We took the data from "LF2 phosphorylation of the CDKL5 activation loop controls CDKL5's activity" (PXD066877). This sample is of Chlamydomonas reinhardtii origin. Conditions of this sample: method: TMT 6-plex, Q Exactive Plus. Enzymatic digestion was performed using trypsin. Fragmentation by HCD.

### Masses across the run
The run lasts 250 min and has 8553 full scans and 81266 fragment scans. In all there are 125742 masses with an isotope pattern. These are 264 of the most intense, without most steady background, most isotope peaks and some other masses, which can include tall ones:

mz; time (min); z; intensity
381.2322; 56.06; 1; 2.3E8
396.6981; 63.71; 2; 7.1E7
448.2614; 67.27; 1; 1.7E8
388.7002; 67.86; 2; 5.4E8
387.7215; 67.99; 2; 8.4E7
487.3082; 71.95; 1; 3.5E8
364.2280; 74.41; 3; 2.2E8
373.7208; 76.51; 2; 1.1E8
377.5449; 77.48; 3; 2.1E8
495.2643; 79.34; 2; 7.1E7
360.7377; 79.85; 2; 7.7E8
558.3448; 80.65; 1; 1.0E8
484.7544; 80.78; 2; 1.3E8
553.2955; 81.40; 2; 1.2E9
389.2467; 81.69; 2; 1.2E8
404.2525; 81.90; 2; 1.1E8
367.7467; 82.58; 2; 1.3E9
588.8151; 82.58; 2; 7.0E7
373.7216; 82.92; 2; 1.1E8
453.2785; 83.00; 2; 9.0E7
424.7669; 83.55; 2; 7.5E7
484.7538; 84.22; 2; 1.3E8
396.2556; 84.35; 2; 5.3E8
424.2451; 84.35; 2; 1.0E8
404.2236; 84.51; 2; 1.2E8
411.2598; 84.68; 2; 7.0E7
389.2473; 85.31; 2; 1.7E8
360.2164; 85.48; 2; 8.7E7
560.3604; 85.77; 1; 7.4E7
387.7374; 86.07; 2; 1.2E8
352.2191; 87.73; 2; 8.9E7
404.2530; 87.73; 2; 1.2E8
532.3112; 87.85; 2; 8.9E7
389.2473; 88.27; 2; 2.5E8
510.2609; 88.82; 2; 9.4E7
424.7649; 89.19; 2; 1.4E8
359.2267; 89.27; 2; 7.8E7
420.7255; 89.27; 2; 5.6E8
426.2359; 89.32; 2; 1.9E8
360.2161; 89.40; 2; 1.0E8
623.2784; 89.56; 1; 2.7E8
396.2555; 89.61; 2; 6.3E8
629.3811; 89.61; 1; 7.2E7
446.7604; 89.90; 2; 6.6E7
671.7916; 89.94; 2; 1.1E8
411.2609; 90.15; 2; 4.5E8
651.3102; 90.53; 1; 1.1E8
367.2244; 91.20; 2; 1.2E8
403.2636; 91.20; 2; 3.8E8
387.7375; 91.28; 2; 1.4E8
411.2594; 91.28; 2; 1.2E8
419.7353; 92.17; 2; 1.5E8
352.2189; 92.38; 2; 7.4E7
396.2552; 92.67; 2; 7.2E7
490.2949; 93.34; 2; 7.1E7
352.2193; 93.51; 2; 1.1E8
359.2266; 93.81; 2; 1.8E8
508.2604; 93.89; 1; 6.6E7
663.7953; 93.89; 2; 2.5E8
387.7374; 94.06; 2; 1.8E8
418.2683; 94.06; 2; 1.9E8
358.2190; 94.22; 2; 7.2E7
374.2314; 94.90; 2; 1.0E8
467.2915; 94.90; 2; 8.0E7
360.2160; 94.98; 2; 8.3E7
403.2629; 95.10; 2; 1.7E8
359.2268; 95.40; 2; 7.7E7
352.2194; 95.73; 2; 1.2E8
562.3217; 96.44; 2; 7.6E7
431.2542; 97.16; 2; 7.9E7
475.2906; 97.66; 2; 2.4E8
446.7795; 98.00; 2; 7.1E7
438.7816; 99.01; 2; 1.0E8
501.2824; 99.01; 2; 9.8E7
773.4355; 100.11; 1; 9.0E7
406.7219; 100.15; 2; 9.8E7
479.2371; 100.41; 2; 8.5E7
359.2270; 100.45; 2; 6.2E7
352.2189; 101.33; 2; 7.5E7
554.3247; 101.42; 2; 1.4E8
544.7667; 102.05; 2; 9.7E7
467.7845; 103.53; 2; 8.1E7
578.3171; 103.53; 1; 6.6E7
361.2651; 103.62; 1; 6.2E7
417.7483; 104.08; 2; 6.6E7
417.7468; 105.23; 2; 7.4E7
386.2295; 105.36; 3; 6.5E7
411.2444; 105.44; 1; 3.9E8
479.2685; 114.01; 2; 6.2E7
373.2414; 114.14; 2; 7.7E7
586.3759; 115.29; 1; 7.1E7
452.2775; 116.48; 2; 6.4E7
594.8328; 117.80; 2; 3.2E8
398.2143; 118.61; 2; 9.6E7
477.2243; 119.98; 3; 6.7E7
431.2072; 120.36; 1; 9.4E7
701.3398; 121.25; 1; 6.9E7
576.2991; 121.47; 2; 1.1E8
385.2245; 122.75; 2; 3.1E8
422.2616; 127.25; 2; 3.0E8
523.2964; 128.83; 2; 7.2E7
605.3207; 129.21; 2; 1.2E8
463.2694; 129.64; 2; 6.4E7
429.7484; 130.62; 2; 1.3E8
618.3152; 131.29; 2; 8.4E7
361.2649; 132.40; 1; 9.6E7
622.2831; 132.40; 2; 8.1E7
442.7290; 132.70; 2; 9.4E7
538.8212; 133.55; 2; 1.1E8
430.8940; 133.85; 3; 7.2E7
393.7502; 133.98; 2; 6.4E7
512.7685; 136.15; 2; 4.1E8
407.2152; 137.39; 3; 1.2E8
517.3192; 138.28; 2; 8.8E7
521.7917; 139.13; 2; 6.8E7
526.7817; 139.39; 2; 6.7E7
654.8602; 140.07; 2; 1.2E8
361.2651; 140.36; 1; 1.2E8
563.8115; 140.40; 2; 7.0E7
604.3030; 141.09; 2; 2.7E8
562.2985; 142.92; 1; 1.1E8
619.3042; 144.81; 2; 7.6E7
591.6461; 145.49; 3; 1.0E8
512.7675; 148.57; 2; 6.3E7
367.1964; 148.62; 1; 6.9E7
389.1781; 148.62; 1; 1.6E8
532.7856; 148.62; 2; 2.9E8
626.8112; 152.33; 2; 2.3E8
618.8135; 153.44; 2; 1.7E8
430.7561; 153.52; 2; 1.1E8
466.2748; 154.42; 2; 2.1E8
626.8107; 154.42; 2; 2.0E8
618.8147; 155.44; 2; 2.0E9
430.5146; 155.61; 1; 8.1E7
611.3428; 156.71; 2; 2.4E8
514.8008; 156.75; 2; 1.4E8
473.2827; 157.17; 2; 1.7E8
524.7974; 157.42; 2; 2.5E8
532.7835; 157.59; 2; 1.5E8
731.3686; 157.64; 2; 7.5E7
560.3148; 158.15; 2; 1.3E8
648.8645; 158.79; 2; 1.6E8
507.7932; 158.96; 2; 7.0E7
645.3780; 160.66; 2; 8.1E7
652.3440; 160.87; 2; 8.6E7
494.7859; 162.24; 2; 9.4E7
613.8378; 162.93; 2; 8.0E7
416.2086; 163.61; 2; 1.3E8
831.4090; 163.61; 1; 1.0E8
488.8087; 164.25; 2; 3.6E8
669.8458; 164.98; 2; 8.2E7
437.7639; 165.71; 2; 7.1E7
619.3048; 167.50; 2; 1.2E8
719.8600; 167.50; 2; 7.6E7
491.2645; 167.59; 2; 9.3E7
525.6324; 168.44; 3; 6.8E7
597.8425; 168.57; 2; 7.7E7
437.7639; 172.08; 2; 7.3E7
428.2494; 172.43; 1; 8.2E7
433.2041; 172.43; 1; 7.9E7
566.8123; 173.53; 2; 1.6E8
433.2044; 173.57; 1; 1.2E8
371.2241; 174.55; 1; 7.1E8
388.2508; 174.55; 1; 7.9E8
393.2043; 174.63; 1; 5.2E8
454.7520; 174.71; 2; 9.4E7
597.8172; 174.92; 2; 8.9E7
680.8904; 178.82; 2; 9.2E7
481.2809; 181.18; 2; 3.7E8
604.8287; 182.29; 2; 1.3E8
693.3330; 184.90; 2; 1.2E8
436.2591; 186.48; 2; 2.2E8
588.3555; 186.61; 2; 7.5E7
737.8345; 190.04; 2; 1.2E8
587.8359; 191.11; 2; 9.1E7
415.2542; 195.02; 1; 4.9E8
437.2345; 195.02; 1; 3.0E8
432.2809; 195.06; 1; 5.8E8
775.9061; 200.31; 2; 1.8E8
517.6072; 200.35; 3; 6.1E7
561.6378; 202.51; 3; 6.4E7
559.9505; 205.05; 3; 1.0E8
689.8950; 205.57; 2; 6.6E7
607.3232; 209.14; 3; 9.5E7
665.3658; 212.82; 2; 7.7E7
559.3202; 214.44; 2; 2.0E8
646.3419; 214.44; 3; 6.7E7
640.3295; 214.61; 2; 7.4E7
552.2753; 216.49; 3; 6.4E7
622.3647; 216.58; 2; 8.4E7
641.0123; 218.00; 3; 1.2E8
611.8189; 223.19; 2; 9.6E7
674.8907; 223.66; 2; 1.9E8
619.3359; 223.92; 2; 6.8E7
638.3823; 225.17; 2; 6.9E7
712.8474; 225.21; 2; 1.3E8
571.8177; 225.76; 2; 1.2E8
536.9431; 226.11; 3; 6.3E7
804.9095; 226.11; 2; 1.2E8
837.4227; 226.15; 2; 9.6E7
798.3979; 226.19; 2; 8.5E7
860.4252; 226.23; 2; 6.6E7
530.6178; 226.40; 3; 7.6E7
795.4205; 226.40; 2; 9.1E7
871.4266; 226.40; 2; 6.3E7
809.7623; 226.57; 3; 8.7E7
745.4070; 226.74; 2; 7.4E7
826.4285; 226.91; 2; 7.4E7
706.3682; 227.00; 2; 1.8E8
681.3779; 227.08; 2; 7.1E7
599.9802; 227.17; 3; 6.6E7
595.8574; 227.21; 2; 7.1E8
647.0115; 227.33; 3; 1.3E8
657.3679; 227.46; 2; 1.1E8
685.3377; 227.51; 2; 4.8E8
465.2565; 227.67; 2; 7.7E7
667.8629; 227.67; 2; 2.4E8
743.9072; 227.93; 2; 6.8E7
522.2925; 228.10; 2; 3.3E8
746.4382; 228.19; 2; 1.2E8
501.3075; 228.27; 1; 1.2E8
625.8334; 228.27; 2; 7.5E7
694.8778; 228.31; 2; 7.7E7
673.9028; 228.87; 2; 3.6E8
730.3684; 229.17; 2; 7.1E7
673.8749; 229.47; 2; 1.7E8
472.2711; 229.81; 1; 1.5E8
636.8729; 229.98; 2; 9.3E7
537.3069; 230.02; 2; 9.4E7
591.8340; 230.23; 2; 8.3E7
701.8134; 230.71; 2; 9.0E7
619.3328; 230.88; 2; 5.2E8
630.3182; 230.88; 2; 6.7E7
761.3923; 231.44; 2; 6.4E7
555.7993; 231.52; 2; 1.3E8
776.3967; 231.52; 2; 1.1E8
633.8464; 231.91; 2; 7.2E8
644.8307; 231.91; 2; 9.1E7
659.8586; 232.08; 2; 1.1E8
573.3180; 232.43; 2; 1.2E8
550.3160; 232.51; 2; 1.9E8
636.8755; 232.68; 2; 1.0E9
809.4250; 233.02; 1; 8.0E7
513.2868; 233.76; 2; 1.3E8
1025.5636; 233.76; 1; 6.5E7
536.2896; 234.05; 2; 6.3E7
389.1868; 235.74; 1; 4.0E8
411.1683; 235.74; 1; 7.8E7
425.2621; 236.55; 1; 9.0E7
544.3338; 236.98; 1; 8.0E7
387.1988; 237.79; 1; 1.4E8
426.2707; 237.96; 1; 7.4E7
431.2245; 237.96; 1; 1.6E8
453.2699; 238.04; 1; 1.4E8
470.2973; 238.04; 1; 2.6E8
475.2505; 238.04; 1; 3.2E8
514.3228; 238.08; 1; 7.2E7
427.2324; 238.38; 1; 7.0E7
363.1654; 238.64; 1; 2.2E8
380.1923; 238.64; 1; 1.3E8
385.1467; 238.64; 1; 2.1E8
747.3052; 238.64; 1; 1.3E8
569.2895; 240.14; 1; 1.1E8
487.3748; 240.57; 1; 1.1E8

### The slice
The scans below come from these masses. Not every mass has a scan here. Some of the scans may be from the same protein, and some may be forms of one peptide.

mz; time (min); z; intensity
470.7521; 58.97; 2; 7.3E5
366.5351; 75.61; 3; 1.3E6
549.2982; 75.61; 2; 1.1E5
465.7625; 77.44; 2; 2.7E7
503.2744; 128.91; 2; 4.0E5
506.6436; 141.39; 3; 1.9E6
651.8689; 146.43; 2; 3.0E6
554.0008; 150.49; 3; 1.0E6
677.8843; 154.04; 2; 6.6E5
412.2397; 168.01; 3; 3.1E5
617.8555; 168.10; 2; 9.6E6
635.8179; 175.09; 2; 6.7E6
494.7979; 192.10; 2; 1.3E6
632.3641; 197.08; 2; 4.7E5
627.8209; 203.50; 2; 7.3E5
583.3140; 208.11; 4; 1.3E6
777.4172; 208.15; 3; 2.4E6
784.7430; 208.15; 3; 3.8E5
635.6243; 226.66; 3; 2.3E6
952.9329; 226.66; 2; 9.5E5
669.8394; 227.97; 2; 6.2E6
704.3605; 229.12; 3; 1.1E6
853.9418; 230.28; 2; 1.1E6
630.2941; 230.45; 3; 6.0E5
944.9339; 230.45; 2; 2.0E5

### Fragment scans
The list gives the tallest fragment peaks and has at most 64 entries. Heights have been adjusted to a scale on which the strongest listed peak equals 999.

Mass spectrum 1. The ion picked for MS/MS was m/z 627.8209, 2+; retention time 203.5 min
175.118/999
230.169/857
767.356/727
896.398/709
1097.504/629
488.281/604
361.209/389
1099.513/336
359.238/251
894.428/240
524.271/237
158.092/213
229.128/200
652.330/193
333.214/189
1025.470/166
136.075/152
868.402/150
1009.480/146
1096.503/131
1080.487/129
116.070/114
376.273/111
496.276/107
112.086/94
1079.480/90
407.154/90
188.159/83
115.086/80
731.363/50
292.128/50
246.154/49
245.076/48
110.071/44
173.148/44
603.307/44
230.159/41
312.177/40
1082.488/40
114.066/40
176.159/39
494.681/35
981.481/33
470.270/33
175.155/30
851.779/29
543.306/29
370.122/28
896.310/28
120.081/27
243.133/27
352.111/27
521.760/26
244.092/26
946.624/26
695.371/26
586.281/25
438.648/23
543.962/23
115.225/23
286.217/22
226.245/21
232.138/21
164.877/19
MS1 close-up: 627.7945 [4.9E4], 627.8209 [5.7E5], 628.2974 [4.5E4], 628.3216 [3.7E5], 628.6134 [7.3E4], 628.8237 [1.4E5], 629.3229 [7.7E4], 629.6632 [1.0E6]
Candidates: {"[TMT6plex]-MYQDELAR": 0.99}
Marked peaks: 112.086 imm. R-NH3 | 136.075 imm. Y | 158.092 y1-NH3 | 175.118 y1 | 229.128 y2-NH3 | 230.169 tag ion | 243.133 internal EL | 244.092 internal QD | 245.076 internal DE | 246.154 y2 | 292.128 internal YQ | 333.214 a1 | 359.238 y3 | 361.209 b1 | 407.154 internal YQD | 470.270 y4-H2O | 488.281 y4 | 496.276 a2 | 524.271 b2 | 586.281 y5-NH3 | 603.307 y5 | 652.330 b3 | 731.363 y6 | 767.356 b4 | 868.402 a5 | 894.428 y7 | 896.398 b5 | 981.481 a6 | 1009.480 b6

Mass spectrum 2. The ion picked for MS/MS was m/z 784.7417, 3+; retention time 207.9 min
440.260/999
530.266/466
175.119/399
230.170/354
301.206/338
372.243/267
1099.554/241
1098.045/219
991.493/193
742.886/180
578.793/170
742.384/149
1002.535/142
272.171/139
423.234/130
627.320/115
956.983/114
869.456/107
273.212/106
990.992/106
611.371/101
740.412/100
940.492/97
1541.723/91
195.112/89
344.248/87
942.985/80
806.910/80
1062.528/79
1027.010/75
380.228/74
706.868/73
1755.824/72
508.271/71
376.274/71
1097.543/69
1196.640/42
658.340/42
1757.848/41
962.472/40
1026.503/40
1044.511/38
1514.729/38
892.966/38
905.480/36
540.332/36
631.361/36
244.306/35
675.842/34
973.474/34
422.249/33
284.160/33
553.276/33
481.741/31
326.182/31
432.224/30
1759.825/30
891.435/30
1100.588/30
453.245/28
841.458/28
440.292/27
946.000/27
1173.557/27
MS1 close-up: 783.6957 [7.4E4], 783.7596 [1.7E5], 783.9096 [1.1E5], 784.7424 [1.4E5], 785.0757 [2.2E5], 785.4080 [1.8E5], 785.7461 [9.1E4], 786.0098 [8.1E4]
Candidates: none found

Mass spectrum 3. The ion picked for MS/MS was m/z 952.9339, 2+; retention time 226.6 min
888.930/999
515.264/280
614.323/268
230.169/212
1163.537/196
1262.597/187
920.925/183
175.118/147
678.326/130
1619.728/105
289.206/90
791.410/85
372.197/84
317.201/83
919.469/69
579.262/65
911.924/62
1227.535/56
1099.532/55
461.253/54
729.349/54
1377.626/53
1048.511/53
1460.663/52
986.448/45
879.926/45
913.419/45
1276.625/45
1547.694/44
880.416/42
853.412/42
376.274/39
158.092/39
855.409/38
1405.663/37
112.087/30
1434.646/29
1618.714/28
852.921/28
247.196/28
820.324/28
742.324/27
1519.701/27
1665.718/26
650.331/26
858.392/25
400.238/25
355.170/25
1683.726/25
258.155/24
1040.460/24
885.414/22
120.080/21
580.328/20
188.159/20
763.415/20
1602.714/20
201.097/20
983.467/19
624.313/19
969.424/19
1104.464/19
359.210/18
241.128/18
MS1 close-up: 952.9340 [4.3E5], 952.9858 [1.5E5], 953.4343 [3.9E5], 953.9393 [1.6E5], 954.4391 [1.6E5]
Candidates: {"[TMT6plex]-SM[Oxidation]DYLQEDIENM[Oxidation]R": 0.99}
Marked peaks: 112.087 imm. R-NH3 | 158.092 y1-NH3 | 175.118 y1 | 230.169 tag ion | 258.155 y2-CH4SO | 289.206 a1 | 317.201 b1 | 372.197 y3-CH4SO | 400.238 b2-CH4SO | 515.264 b3-CH4SO | 579.262 b3 | 614.323 y5-CH4SO | 678.326 y5 | 729.349 y6-CH4SO | 742.324 b4 | 791.410 b5-CH4SO | 855.409 b5 | 858.392 y7-CH4SO | 919.469 b6-CH4SO | 920.925 prec-CH4SO²⁺ | 983.467 b6 | 986.448 y8-CH4SO | 1048.511 b7-CH4SO | 1099.532 y9-CH4SO | 1163.537 y9 | 1227.535 b8 | 1262.597 y10-CH4SO | 1276.625 b9-CH4SO | 1377.626 y11-CH4SO | 1405.663 b10-CH4SO | 1519.701 b11-CH4SO

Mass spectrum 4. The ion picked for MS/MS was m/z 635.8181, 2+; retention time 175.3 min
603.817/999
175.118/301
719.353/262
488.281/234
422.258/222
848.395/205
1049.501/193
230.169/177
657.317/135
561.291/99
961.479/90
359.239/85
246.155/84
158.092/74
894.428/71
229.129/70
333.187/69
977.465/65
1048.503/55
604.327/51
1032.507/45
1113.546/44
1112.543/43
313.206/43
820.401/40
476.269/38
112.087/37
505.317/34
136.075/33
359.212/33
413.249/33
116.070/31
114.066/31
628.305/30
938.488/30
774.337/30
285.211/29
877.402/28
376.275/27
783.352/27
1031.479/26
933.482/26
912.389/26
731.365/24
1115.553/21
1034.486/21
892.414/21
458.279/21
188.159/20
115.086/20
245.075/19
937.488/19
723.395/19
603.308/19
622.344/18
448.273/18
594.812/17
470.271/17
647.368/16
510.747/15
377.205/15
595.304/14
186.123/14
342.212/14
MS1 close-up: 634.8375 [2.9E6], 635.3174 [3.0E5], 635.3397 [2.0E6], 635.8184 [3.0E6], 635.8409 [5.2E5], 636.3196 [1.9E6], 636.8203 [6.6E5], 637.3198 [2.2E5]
Compared with scan 1, this peptide measures about 15.99 Da heavier. The peaks in common include that scan's y1, y2, y3, y4, y5, y6 and y7. Shifted by that mass: scan 1's b1 to 377.205, b4 to 783.352, b5 to 912.389.
Candidates: {"[TMT6plex]-M[Oxidation]YQDELAR": 0.99}
Marked peaks: 112.087 imm. R-NH3 | 136.075 imm. Y | 158.092 y1-NH3 | 175.118 y1 | 229.129 y2-NH3 | 230.169 tag ion | 246.155 y2 | 342.212 y3-NH3 | 359.239 y3 | 377.205 b1 | 470.271 y4-H2O | 476.269 b2-CH4SO | 488.281 y4 | 603.308 y5 | 603.817 prec-CH4SO²⁺ | 604.327 b3-CH4SO | 719.353 b4-CH4SO | 731.365 y6 | 783.352 b4 | 848.395 b5-CH4SO | 877.402 y7-NH3 | 894.428 y7 | 912.389 b5 | 961.479 b6-CH4SO

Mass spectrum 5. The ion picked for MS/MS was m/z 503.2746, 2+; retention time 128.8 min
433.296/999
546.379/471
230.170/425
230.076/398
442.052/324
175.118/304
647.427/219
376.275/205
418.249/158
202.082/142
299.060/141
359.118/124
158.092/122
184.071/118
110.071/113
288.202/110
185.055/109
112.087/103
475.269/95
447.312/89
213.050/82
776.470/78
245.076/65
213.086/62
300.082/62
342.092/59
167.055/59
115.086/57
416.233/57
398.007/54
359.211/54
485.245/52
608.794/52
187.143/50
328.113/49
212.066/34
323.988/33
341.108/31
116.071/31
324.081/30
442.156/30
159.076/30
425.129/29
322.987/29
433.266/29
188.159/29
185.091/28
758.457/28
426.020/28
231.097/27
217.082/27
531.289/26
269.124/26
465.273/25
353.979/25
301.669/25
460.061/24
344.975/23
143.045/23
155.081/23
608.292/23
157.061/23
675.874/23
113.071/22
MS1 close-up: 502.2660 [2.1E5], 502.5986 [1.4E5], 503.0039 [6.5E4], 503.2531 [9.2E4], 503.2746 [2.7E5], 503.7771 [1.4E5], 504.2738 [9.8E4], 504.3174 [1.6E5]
Candidates: {"NDETLGK[TMT6plex]": 0.99}
Marked peaks: 202.082 a2 | 212.066 b2-H2O | 213.050 b2-NH3 | 213.086 internal ET-H2O | 217.082 internal DE-CO | 230.076 b2 | 230.170 tag ion | 231.097 internal ET | 245.076 internal DE | 341.108 b3-H2O | 342.092 b3-NH3 | 359.118 b3 | 376.275 y1 | 433.296 y2 | 442.156 b4-H2O | 546.379 y3 | 647.427 y4 | 758.457 y5-H2O | 776.470 y5

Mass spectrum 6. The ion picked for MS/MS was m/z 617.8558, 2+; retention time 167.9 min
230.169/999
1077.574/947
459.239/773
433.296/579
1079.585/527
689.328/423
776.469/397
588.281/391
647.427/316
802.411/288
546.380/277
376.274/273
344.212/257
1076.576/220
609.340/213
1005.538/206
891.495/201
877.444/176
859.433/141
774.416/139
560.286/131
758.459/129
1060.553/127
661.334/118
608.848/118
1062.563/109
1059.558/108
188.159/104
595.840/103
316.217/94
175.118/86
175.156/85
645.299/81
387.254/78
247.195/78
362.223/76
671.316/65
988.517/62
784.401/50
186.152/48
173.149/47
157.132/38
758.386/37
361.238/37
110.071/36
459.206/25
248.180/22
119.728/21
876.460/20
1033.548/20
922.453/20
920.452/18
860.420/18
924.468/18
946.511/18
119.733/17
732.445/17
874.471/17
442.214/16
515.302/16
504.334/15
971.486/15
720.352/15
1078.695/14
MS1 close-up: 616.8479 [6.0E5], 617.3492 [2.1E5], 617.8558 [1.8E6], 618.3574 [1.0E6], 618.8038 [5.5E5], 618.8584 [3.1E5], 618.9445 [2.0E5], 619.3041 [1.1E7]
Against scan 5, the neutral mass is about 229.16 Da heavier. The peaks in common include scan 5's y1, y2, y3, y4 and y5. Moved by the same mass: scan 5's b2 to 459.239, b3 to 588.281.
Candidates: {"[TMT6plex]-NDETLGK[TMT6plex]": 0.99}
Marked peaks: 230.169 tag ion | 316.217 a1 | 344.212 b1 | 376.274 y1 | 433.296 y2 | 442.214 b2-NH3 | 459.206 internal DETL | 459.239 b2 | 546.380 y3 | 560.286 a3 | 588.281 b3 | 608.848 prec-H2O²⁺ | 609.340 prec-NH3²⁺ | 647.427 y4 | 661.334 a4 | 671.316 b4-H2O | 689.328 b4 | 758.459 y5-H2O | 774.416 a5 | 776.469 y5 | 784.401 b5-H2O | 802.411 b5 | 859.433 b6 | 874.471 y6-NH3 | 891.495 y6

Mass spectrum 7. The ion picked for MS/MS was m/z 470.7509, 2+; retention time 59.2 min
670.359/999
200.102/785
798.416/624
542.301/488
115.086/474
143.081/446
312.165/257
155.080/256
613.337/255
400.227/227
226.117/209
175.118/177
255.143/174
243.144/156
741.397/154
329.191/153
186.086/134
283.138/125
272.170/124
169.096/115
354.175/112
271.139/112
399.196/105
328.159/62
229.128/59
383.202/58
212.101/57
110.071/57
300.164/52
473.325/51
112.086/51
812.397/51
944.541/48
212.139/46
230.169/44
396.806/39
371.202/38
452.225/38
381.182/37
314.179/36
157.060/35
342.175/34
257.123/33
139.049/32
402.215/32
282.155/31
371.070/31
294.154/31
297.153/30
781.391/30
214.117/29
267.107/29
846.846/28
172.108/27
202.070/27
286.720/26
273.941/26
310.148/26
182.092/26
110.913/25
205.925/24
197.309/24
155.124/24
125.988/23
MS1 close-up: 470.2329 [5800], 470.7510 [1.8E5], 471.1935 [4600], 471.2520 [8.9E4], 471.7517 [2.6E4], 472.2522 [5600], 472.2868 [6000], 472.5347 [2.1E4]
Candidates: {"AAGAGAAAAGPR": 0.99}
Marked peaks: 112.086 imm. R-NH3 | 115.086 a2 | 143.081 b2 | 155.080 internal GP | 172.108 a3 | 175.118 y1 | 182.092 b3-H2O | 186.086 internal GAG | 200.102 b3 | 214.117 internal AAA | 226.117 internal AGP | 243.144 a4 | 255.143 y2-NH3 | 257.123 internal AGAG | 271.139 b4 | 272.170 y2 | 297.153 internal AAGP | 300.164 a5 | 310.148 b5-H2O | 312.165 y3-NH3 | 328.159 b5 | 329.191 y3 | 371.202 y9²⁺ | 381.182 b6-H2O | 383.202 y4-NH3 | 399.196 b6 | 400.227 y4 | 452.225 b7-H2O | 542.301 y6 | 613.337 y7 | 670.359 y8 | 741.397 y9 | 781.391 y10-NH3 | 798.416 y10

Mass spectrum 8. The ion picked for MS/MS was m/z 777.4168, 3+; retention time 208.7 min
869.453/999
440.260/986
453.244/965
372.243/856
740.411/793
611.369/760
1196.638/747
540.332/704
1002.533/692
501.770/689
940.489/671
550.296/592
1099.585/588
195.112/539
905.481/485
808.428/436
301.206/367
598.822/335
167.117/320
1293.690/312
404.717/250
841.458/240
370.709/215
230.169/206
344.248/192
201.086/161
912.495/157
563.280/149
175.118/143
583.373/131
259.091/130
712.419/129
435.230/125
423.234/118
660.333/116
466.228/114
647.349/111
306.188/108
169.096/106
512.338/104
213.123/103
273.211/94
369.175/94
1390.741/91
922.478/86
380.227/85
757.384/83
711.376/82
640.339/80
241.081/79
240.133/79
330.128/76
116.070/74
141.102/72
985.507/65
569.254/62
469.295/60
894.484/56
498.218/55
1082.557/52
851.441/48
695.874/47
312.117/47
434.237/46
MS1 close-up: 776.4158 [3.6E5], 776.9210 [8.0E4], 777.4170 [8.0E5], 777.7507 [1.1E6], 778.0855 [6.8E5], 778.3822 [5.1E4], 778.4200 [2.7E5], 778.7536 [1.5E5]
Candidates: {"[TMT6plex]-AAPAAEEAPPPPPPPAAEPPAR": 0.99}
Marked peaks: 141.102 internal AP-CO | 167.117 internal PP-CO | 169.096 internal AP | 175.118 y1 | 195.112 internal PP | 201.086 internal AE | 230.169 tag ion | 240.133 internal APA | 241.081 internal EE-H2O | 259.091 internal EE | 273.211 a1 | 301.206 b1 | 312.117 internal AEE-H2O | 330.128 internal AEE | 344.248 a2 | 369.175 internal PAAE | 372.243 b2 | 404.717 y8²⁺ | 423.234 y4-NH3 | 434.237 internal PPPAA | 440.260 y4 | 453.244 y9²⁺ | 466.228 internal PPAAE | 469.295 b3 | 498.218 internal PAAEE | 501.770 y10²⁺ | 512.338 a4 | 540.332 b4 | 550.296 y11²⁺ | 563.280 internal PPPAAE | 569.254 internal PAAEEA | 583.373 a5 | 598.822 y12²⁺ | 611.369 b5 | 640.339 y6 | 647.349 y13²⁺ | 695.874 y14²⁺ | 711.376 y7 | 712.419 a6 | 740.411 b6 | 808.428 y8 | 841.458 a7 | 851.441 b7-H2O | 869.453 b7 | 905.481 y9 | 912.495 a8 | 922.478 b8-H2O | 940.489 b8 | 985.507 y10-NH3 | 1002.533 y10 | 1082.557 y11-NH3 | 1099.585 y11 | 1196.638 y12 | 1293.690 y13 | 1390.741 y14

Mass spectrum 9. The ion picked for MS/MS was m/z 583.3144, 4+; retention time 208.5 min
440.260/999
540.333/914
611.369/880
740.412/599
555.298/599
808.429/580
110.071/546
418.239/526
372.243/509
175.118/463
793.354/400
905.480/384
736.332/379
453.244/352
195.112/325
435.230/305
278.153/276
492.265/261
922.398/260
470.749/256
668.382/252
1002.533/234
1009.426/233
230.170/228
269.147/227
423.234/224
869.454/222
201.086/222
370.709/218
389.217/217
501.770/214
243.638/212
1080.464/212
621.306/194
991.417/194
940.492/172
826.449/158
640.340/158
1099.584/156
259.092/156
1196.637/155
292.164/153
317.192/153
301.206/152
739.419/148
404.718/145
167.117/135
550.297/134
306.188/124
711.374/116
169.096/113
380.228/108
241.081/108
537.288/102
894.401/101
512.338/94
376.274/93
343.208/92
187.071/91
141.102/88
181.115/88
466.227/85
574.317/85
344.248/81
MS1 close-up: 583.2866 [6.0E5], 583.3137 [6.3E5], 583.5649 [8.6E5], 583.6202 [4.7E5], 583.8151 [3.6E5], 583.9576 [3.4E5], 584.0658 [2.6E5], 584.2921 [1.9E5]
The same neutral mass as scan 8, at another charge and at about the same time. The peaks in common include scan 8's y8²⁺, y9, y9²⁺, y10, y10²⁺, y11, y11²⁺ and y12.
Candidates: {"[TMT6plex]-AAPAAEEAPPPPPPPAAEPPAR": 0.99}
Marked peaks: 141.102 internal AP-CO | 167.117 internal PP-CO | 169.096 internal AP | 175.118 y1 | 195.112 internal PP | 201.086 internal AE | 230.170 tag ion | 241.081 internal EE-H2O | 259.092 internal EE | 292.164 internal PPP | 301.206 b1 | 343.208 y3 | 344.248 a2 | 372.243 b2 | 389.217 internal PPPP | 404.718 y8²⁺ | 423.234 y4-NH3 | 440.260 y4 | 453.244 y9²⁺ | 466.227 internal PPAAE | 501.770 y10²⁺ | 512.338 a4 | 540.333 b4 | 550.297 y11²⁺ | 611.369 b5 | 640.340 y6 | 711.374 y7 | 740.412 b6 | 808.429 y8 | 869.454 b7 | 905.480 y9 | 940.492 b8 | 1002.533 y10 | 1099.584 y11 | 1196.637 y12
Probable second peptide in the scan: [TMT6plex]-FDEDGESALHTAAR [z=3] - 317.192 y3 | 418.239 y4 | 492.265 b2 | 555.298 y5 | 621.306 b3 | 668.382 y6 | 736.332 b4 | 739.419 y7 | 793.354 b5 | 826.449 y8 | 922.398 b6 | 1009.426 b7 | 1080.464 b8

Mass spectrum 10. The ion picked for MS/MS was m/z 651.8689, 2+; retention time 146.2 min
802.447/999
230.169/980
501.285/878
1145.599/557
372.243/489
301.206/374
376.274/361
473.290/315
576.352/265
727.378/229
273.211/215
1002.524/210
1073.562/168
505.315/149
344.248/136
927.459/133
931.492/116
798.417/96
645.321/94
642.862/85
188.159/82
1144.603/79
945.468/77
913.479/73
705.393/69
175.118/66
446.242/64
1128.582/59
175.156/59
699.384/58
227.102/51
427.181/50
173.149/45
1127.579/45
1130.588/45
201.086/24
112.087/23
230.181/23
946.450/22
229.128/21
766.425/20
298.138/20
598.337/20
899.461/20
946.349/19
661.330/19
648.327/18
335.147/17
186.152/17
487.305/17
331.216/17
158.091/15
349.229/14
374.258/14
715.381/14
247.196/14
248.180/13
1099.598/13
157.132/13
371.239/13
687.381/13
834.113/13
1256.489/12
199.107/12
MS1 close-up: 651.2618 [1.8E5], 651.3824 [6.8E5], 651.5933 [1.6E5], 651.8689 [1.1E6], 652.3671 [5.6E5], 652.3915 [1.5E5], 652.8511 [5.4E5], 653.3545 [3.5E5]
Candidates: {"[TMT6plex]-AAEPEAEK[TMT6plex]": 0.99}
Marked peaks: 199.107 internal EP-CO | 201.086 internal AE | 227.102 internal EP | 230.169 tag ion | 273.211 a1 | 298.138 internal AEP | 301.206 b1 | 344.248 a2 | 372.243 b2 | 376.274 y1 | 427.181 internal AEPE | 473.290 a3 | 487.305 y2-H2O | 501.285 b3 | 505.315 y2 | 576.352 y3 | 598.337 b4 | 642.862 prec-H2O²⁺ | 687.381 y4-H2O | 699.384 a5 | 705.393 y4 | 727.378 b5 | 798.417 b6 | 802.447 y5 | 899.461 a7 | 913.479 y6-H2O | 927.459 b7 | 931.492 y6 | 1002.524 y7

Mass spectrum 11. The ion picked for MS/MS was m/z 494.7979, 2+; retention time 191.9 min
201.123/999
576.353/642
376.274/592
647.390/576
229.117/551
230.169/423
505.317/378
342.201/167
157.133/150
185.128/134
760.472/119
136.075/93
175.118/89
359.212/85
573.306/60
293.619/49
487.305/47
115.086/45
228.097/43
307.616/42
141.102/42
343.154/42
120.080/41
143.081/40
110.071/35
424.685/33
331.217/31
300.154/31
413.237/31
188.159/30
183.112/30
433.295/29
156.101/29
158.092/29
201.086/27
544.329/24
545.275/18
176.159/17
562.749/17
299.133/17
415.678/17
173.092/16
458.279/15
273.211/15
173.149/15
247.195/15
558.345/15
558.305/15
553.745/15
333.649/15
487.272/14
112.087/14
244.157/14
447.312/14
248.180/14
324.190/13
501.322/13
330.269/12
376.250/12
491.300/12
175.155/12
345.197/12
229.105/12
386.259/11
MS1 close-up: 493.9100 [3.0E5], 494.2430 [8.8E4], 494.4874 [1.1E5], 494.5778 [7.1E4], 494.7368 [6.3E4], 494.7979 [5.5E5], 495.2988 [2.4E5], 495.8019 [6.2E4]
Candidates: {"DILAAEK[TMT6plex]": 0.98}
Marked peaks: 115.086 internal AA-CO | 143.081 internal AA | 157.133 internal LA-CO | 173.092 internal AE-CO | 185.128 internal LA | 201.086 internal AE | 201.123 a2 | 229.117 b2 | 230.169 tag ion | 324.190 b3-H2O | 342.201 b3 | 376.274 y1 | 413.237 b4 | 487.305 y2-H2O | 505.317 y2 | 558.345 y3-H2O | 576.353 y3 | 647.390 y4 | 760.472 y5

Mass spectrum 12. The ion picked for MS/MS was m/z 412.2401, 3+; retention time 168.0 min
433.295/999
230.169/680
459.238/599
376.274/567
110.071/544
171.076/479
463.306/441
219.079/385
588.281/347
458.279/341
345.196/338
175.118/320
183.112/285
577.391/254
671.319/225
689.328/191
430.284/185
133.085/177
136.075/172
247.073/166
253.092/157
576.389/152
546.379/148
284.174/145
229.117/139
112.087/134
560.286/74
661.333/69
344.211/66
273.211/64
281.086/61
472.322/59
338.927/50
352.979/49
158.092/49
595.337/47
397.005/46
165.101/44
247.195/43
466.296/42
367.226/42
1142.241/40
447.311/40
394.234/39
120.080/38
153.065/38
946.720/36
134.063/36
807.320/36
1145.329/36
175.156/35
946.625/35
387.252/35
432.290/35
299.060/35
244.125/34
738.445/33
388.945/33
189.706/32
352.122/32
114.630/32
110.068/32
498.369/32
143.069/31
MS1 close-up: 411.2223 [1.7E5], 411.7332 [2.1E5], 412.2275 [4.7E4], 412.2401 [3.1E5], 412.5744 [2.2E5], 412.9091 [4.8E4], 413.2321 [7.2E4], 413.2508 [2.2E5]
The same neutral mass as scan 6, at another charge and at about the same time. Shared peaks include that scan's b1, b2, b3, b4, y1, y2 and y3.
Candidates: {"[TMT6plex]-NDETLGK[TMT6plex]": 0.98}
Marked peaks: 230.169 tag ion | 344.211 b1 | 376.274 y1 | 433.295 y2 | 459.238 b2 | 546.379 y3 | 560.286 a3 | 588.281 b3 | 661.333 a4 | 671.319 b4-H2O | 689.328 b4

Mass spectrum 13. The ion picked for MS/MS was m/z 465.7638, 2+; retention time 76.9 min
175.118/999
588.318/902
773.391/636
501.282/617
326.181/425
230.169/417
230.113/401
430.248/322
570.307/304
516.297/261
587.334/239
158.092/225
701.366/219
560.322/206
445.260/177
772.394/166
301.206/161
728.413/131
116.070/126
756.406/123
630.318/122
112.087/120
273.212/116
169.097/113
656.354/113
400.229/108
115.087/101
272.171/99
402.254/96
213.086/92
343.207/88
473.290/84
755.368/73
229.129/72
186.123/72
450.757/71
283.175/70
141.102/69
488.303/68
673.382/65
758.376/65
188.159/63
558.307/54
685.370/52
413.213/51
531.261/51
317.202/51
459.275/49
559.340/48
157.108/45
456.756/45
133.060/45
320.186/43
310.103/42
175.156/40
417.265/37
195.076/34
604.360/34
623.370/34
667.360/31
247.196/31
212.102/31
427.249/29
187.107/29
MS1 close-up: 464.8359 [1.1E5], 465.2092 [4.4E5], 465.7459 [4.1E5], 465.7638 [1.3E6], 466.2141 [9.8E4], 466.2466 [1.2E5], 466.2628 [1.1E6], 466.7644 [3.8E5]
Candidates: {"[TMT6plex]-AEASPAR": 0.75}
Marked peaks: 112.087 imm. R-NH3 | 141.102 internal PA-CO | 157.108 y1-H2O | 158.092 y1-NH3 | 169.097 internal PA | 175.118 y1 | 229.129 y2-NH3 | 230.169 tag ion | 273.212 a1 | 301.206 b1 | 326.181 y3-NH3 | 343.207 y3 | 402.254 a2 | 413.213 y4-NH3 | 430.248 b2 | 456.756 prec-H2O²⁺ | 473.290 a3 | 501.282 b3 | 560.322 a4 | 570.307 b4-H2O | 588.318 b4 | 630.318 y6 | 667.360 b5-H2O | 685.370 b5 | 728.413 a6 | 756.406 b6

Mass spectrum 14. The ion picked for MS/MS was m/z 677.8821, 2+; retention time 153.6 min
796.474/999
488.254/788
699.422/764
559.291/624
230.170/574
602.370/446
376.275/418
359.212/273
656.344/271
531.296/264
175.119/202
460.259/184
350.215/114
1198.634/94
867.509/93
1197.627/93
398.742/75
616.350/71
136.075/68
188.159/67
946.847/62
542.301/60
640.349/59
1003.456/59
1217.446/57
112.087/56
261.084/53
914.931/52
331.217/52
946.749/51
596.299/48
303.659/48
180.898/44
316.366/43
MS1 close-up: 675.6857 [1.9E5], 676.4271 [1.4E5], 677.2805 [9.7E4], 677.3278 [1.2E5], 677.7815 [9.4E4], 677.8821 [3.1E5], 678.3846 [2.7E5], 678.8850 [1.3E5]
Candidates: {"[TMT6plex]-EEAPPPEK[TMT6plex]": 0.98}
Marked peaks: 230.170 tag ion | 331.217 a1 | 350.215 y4²⁺ | 359.212 b1 | 376.275 y1 | 398.742 y5²⁺ | 460.259 a2 | 488.254 b2 | 531.296 a3 | 559.291 b3 | 602.370 y3 | 656.344 b4 | 699.422 y4 | 796.474 y5 | 867.509 y6

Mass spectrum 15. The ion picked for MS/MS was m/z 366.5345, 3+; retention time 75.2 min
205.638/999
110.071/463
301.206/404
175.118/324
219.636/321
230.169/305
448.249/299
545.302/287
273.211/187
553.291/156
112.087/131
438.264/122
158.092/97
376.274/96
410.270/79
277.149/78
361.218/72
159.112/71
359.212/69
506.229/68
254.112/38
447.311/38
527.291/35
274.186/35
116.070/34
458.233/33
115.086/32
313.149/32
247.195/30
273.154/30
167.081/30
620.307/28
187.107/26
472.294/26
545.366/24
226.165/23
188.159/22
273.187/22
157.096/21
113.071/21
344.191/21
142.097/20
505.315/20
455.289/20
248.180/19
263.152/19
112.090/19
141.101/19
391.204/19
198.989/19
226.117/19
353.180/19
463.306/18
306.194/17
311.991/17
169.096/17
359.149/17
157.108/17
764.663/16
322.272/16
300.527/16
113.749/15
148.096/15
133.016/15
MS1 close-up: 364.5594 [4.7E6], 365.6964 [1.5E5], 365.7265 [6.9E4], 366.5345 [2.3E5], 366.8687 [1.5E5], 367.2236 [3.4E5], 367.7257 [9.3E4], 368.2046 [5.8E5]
Candidates: {"[TMT6plex]-AHDPSSVR": 0.99}
Marked peaks: 110.071 imm. H | 112.087 imm. R-NH3 | 157.108 y1-H2O | 158.092 y1-NH3 | 159.112 internal SV-CO | 169.096 internal SV-H2O | 175.118 y1 | 187.107 internal SV | 219.636 b2²⁺ | 230.169 tag ion | 273.154 y5²⁺ | 273.211 a1 | 274.186 y2 | 277.149 b3²⁺ | 301.206 b1 | 344.191 y3-NH3 | 361.218 y3 | 410.270 a2 | 438.264 b2 | 448.249 y4 | 527.291 y5-H2O | 545.302 y5 | 553.291 b3

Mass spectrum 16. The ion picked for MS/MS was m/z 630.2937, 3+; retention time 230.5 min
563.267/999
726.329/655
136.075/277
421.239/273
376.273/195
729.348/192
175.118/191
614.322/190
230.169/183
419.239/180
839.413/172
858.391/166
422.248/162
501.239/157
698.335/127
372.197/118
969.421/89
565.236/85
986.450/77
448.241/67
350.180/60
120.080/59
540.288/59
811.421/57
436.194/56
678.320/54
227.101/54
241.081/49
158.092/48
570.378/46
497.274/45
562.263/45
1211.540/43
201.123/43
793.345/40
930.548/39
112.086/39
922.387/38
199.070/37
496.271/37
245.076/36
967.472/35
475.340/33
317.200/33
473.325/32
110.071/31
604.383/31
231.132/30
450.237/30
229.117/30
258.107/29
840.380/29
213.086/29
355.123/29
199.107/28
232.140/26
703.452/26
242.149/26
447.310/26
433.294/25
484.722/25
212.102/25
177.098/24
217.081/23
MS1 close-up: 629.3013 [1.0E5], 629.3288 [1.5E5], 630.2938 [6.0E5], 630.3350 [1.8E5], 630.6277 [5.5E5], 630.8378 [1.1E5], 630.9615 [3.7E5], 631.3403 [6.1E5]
Against scan 3, the neutral mass is about 15.99 Da lighter. Shared peaks include that scan's b1, y1 and y5. Moved by the same mass: that scan's b3 to 563.267, b4 to 726.329, b5 to 839.413, b6 to 967.472, b8 to 1211.540.
Candidates: {"[TMT6plex]-SMDYLQEDIENM[Oxidation]R": 0.99}
Marked peaks: 112.086 imm. R-NH3 | 136.075 imm. Y | 158.092 y1-NH3 | 175.118 y1 | 201.123 internal DI-CO | 217.081 internal ED-CO | 229.117 internal DI | 230.169 tag ion | 242.149 internal LQ | 245.076 internal ED | 258.107 internal QE | 317.200 b1 | 372.197 y3-CH4SO | 436.194 y3 | 448.241 b2 | 501.239 y4-CH4SO | 563.267 b3 | 565.236 y4 | 614.322 y5-CH4SO | 678.320 y5 | 698.335 a4 | 726.329 b4 | 729.348 y6-CH4SO | 793.345 y6 | 811.421 a5 | 839.413 b5 | 858.391 y7-CH4SO | 922.387 y7 | 967.472 b6 | 986.450 y8-CH4SO | 1211.540 b8

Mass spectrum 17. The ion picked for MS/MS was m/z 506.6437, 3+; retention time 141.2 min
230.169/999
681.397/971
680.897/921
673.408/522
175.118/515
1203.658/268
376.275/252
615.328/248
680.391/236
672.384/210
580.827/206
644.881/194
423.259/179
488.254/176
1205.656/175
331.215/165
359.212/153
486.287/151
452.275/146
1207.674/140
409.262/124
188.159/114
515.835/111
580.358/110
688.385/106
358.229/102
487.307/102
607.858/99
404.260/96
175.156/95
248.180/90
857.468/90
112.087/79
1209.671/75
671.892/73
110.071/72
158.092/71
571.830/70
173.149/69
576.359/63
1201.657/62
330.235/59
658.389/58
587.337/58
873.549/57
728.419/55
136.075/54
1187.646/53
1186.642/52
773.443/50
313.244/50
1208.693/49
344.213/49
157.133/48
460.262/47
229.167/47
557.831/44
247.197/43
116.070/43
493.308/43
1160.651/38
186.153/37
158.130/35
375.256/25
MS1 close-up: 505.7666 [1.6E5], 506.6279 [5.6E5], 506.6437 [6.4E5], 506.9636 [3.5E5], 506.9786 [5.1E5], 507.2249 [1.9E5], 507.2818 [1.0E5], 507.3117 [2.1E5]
Candidates: {"[TMT6plex]-EEK[TMT6plex]PAEK[TMT6plex]": 0.80}
Marked peaks: 230.169 tag ion | 331.215 a1 | 359.212 b1 | 376.275 y1 | 423.259 b3²⁺ | 460.262 a2 | 487.307 y2-H2O | 488.254 b2 | 515.835 y5²⁺ | 571.830 b6²⁺ | 576.359 y3 | 580.358 y6²⁺ | 673.408 y4

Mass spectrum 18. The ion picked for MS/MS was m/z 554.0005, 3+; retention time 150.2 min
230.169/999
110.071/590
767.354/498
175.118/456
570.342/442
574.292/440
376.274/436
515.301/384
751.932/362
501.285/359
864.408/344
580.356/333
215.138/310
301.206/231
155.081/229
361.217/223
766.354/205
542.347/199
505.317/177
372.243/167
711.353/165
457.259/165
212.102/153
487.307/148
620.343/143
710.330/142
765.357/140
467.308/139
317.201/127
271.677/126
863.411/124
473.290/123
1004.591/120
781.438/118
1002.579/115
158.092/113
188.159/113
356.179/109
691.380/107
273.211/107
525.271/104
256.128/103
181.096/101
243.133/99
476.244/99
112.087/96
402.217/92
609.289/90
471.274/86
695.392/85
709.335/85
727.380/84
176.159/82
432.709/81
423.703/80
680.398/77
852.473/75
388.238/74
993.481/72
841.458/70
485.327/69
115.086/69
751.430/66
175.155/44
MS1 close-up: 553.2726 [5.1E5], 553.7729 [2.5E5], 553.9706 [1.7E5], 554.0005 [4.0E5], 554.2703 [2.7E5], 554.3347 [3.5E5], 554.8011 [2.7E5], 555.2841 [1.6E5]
Relative to scan 10, the neutral mass is about 357.26 Da heavier. The peaks in common include scan 10's b1, b2, b3, b5 and y1.
Candidates: {"[TMT6plex]-AAEPEAEK[TMT6plex]K[TMT6plex]": 0.75, "[TMT6plex]-AAEPEAK[TMT6plex]EK[TMT6plex]": 0.20}
The peaks leave doubt about the order of one residue pair.
Marked peaks (best match): 230.169 tag ion | 273.211 a1 | 301.206 b1 | 372.243 b2 | 376.274 y1 | 467.308 y4²⁺ | 473.290 a3 | 501.285 b3 | 580.356 y6²⁺ | 680.398 y8²⁺ | 727.380 b5

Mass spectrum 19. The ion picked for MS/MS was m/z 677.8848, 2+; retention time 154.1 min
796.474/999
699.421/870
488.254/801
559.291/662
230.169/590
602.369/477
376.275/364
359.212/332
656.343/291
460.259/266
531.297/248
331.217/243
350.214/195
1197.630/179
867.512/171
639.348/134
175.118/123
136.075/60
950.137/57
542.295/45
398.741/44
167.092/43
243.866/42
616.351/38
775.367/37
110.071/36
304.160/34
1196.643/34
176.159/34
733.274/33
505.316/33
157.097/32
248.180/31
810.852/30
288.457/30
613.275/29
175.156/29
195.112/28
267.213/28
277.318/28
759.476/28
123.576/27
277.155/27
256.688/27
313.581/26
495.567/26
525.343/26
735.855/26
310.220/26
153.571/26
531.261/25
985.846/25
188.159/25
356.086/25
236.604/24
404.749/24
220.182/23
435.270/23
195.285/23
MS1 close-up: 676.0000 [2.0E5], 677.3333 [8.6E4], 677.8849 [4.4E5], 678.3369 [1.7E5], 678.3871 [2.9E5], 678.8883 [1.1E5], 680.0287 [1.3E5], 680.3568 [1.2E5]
The same precursor as scan 14. The peaks in common include scan 14's b4, y1, y3, y4, y4²⁺, y5, y5²⁺ and y6.
Candidates: {"[TMT6plex]-EEAPPPEK[TMT6plex]": 0.99}
Marked peaks: 195.112 internal PP | 230.169 tag ion | 331.217 a1 | 350.214 y4²⁺ | 359.212 b1 | 376.275 y1 | 398.741 y5²⁺ | 460.259 a2 | 488.254 b2 | 505.316 y2 | 531.297 a3 | 559.291 b3 | 602.369 y3 | 656.343 b4 | 699.421 y4 | 796.474 y5 | 867.512 y6

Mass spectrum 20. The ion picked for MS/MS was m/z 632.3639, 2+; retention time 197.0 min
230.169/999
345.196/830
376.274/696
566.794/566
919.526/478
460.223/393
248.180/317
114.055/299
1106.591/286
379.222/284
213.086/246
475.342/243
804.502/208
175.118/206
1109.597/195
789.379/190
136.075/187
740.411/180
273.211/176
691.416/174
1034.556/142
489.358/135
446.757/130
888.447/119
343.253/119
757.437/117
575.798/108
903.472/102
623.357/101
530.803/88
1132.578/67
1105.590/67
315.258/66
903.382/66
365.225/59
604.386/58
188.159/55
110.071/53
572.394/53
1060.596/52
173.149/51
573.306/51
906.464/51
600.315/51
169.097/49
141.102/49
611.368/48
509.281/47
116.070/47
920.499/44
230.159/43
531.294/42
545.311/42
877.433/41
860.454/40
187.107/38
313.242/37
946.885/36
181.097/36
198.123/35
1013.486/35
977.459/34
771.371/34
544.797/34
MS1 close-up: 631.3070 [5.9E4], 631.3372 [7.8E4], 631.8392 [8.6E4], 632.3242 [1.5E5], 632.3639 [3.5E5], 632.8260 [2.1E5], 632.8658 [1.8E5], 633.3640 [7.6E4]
Candidates: no peptide assigned

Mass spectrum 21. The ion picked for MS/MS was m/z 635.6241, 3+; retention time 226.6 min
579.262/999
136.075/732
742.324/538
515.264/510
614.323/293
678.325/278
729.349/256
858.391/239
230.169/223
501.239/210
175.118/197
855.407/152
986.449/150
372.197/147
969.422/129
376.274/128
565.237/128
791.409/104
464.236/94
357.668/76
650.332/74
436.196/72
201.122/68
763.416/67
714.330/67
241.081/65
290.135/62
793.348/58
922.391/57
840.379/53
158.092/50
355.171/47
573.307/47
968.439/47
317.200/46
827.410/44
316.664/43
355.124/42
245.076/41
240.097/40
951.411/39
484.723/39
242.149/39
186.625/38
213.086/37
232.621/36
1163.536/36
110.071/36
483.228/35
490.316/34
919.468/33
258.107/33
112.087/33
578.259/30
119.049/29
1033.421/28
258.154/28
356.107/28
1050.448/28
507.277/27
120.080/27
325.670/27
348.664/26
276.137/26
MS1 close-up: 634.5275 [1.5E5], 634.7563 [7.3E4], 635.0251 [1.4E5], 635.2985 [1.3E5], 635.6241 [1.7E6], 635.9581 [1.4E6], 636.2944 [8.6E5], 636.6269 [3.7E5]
Same neutral mass as scan 3, at another charge and at about the same time. The peaks in common include that scan's b1, b3, b4, b5, y1, y5 and y9.
Candidates: {"[TMT6plex]-SM[Oxidation]DYLQEDIENM[Oxidation]R": 0.99}
Marked peaks: 112.087 imm. R-NH3 | 136.075 imm. Y | 158.092 y1-NH3 | 175.118 y1 | 230.169 tag ion | 240.097 internal QE-H2O | 242.149 internal LQ | 245.076 internal ED | 258.107 internal QE | 258.154 y2-CH4SO | 317.200 b1 | 372.197 y3-CH4SO | 436.196 y3 | 464.236 b2 | 501.239 y4-CH4SO | 515.264 b3-CH4SO | 565.237 y4 | 579.262 b3 | 614.323 y5-CH4SO | 678.325 y5 | 714.330 a4 | 729.349 y6-CH4SO | 742.324 b4 | 791.409 b5-CH4SO | 793.348 y6 | 827.410 a5 | 855.407 b5 | 858.391 y7-CH4SO | 919.468 b6-CH4SO | 922.391 y7 | 986.449 y8-CH4SO | 1033.421 y8-NH3 | 1050.448 y8 | 1163.536 y9

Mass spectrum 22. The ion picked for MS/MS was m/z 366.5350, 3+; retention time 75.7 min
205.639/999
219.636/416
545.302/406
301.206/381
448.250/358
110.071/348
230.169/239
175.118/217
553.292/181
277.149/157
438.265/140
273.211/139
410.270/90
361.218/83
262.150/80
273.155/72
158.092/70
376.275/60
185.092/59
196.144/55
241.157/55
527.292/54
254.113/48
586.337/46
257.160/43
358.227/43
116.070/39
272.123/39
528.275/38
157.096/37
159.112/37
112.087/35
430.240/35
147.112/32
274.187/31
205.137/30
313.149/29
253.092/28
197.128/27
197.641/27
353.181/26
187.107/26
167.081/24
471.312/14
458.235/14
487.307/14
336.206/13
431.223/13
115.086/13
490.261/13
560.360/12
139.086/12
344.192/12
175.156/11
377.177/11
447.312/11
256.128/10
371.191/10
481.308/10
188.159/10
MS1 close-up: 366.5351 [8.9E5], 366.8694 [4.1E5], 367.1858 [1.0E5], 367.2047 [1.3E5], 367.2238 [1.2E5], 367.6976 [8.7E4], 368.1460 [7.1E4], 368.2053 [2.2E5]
The same precursor as scan 15. Recurring here: that scan's b3, b3²⁺, y1, y2, y3, y4, y5 and y5²⁺.
Candidates: {"[TMT6plex]-AHDPSSVR": 0.99}
Marked peaks: 110.071 imm. H | 112.087 imm. R-NH3 | 157.096 internal PS-CO | 158.092 y1-NH3 | 159.112 internal SV-CO | 167.081 internal PS-H2O | 175.118 y1 | 185.092 internal PS | 187.107 internal SV | 219.636 b2²⁺ | 230.169 tag ion | 253.092 internal HD | 254.113 internal PSS-H2O | 257.160 y2-NH3 | 272.123 internal PSS | 273.155 y5²⁺ | 273.211 a1 | 274.187 y2 | 277.149 b3²⁺ | 301.206 b1 | 344.192 y3-NH3 | 361.218 y3 | 371.191 internal PSSV | 410.270 a2 | 430.240 y4-H2O | 431.223 y4-NH3 | 438.265 b2 | 448.250 y4 | 527.292 y5-H2O | 528.275 y5-NH3 | 545.302 y5 | 553.292 b3

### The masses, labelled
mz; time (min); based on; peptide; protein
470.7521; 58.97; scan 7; AAGAGAAAAGPR; TRAF3-interacting protein 1 (A8JBY2)
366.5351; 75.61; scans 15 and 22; [TMT6plex]-AHDPSSVR; TRAF3-interacting protein 1 (A8JBY2)
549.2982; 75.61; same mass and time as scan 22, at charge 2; [TMT6plex]-AHDPSSVR; TRAF3-interacting protein 1 (A8JBY2)
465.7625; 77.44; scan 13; [TMT6plex]-AEASPAR (uncertain); TRAF3-interacting protein 1 (A8JBY2), if the peptide is right
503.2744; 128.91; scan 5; NDETLGK[TMT6plex]; TRAF3-interacting protein 1 (A8JBY2)
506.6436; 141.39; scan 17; [TMT6plex]-EEK[TMT6plex]PAEK[TMT6plex] (uncertain); TRAF3-interacting protein 1 (A8JBY2), if the peptide is right
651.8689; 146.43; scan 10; [TMT6plex]-AAEPEAEK[TMT6plex]; TRAF3-interacting protein 1 (A8JBY2)
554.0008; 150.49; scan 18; [TMT6plex]-AAEPEAEK[TMT6plex]K[TMT6plex] (uncertain); TRAF3-interacting protein 1 (A8JBY2), if the peptide is right
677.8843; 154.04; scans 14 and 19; [TMT6plex]-EEAPPPEK[TMT6plex]; TRAF3-interacting protein 1 (A8JBY2)
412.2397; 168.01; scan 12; [TMT6plex]-NDETLGK[TMT6plex]; TRAF3-interacting protein 1 (A8JBY2)
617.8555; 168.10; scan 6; [TMT6plex]-NDETLGK[TMT6plex]; TRAF3-interacting protein 1 (A8JBY2)
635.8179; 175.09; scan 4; [TMT6plex]-M[Oxidation]YQDELAR; TRAF3-interacting protein 1 (A8JBY2)
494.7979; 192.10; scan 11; DILAAEK[TMT6plex]; TRAF3-interacting protein 1 (A8JBY2)
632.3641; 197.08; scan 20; unknown; -
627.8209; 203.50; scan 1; [TMT6plex]-MYQDELAR; TRAF3-interacting protein 1 (A8JBY2)
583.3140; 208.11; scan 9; [TMT6plex]-AAPAAEEAPPPPPPPAAEPPAR; TRAF3-interacting protein 1 (A8JBY2)
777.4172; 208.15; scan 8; [TMT6plex]-AAPAAEEAPPPPPPPAAEPPAR; TRAF3-interacting protein 1 (A8JBY2)
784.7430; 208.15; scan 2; unknown; -
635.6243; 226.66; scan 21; [TMT6plex]-SM[Oxidation]DYLQEDIENM[Oxidation]R; TRAF3-interacting protein 1 (A8JBY2)
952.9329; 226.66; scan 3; [TMT6plex]-SM[Oxidation]DYLQEDIENM[Oxidation]R; TRAF3-interacting protein 1 (A8JBY2)
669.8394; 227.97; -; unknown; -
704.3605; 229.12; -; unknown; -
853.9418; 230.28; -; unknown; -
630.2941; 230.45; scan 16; [TMT6plex]-SMDYLQEDIENM[Oxidation]R; TRAF3-interacting protein 1 (A8JBY2)
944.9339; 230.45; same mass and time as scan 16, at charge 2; [TMT6plex]-SMDYLQEDIENM[Oxidation]R; TRAF3-interacting protein 1 (A8JBY2)

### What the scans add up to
- Scans 1, 3, 4, 5, 6, 7, 8, 9, 10, 11, 12, 14, 15, 16, 19, 21 and 22: 9 peptides of TRAF3-interacting protein 1 (CHLRE_11g467739v5, A8JBY2). These scans cover residues 142-149, 176-183, 219-240, 351-357, 390-409, 425-437, 449-456 and 495-501 of its 510 residues. Scans 13, 17 and 18 may belong here too.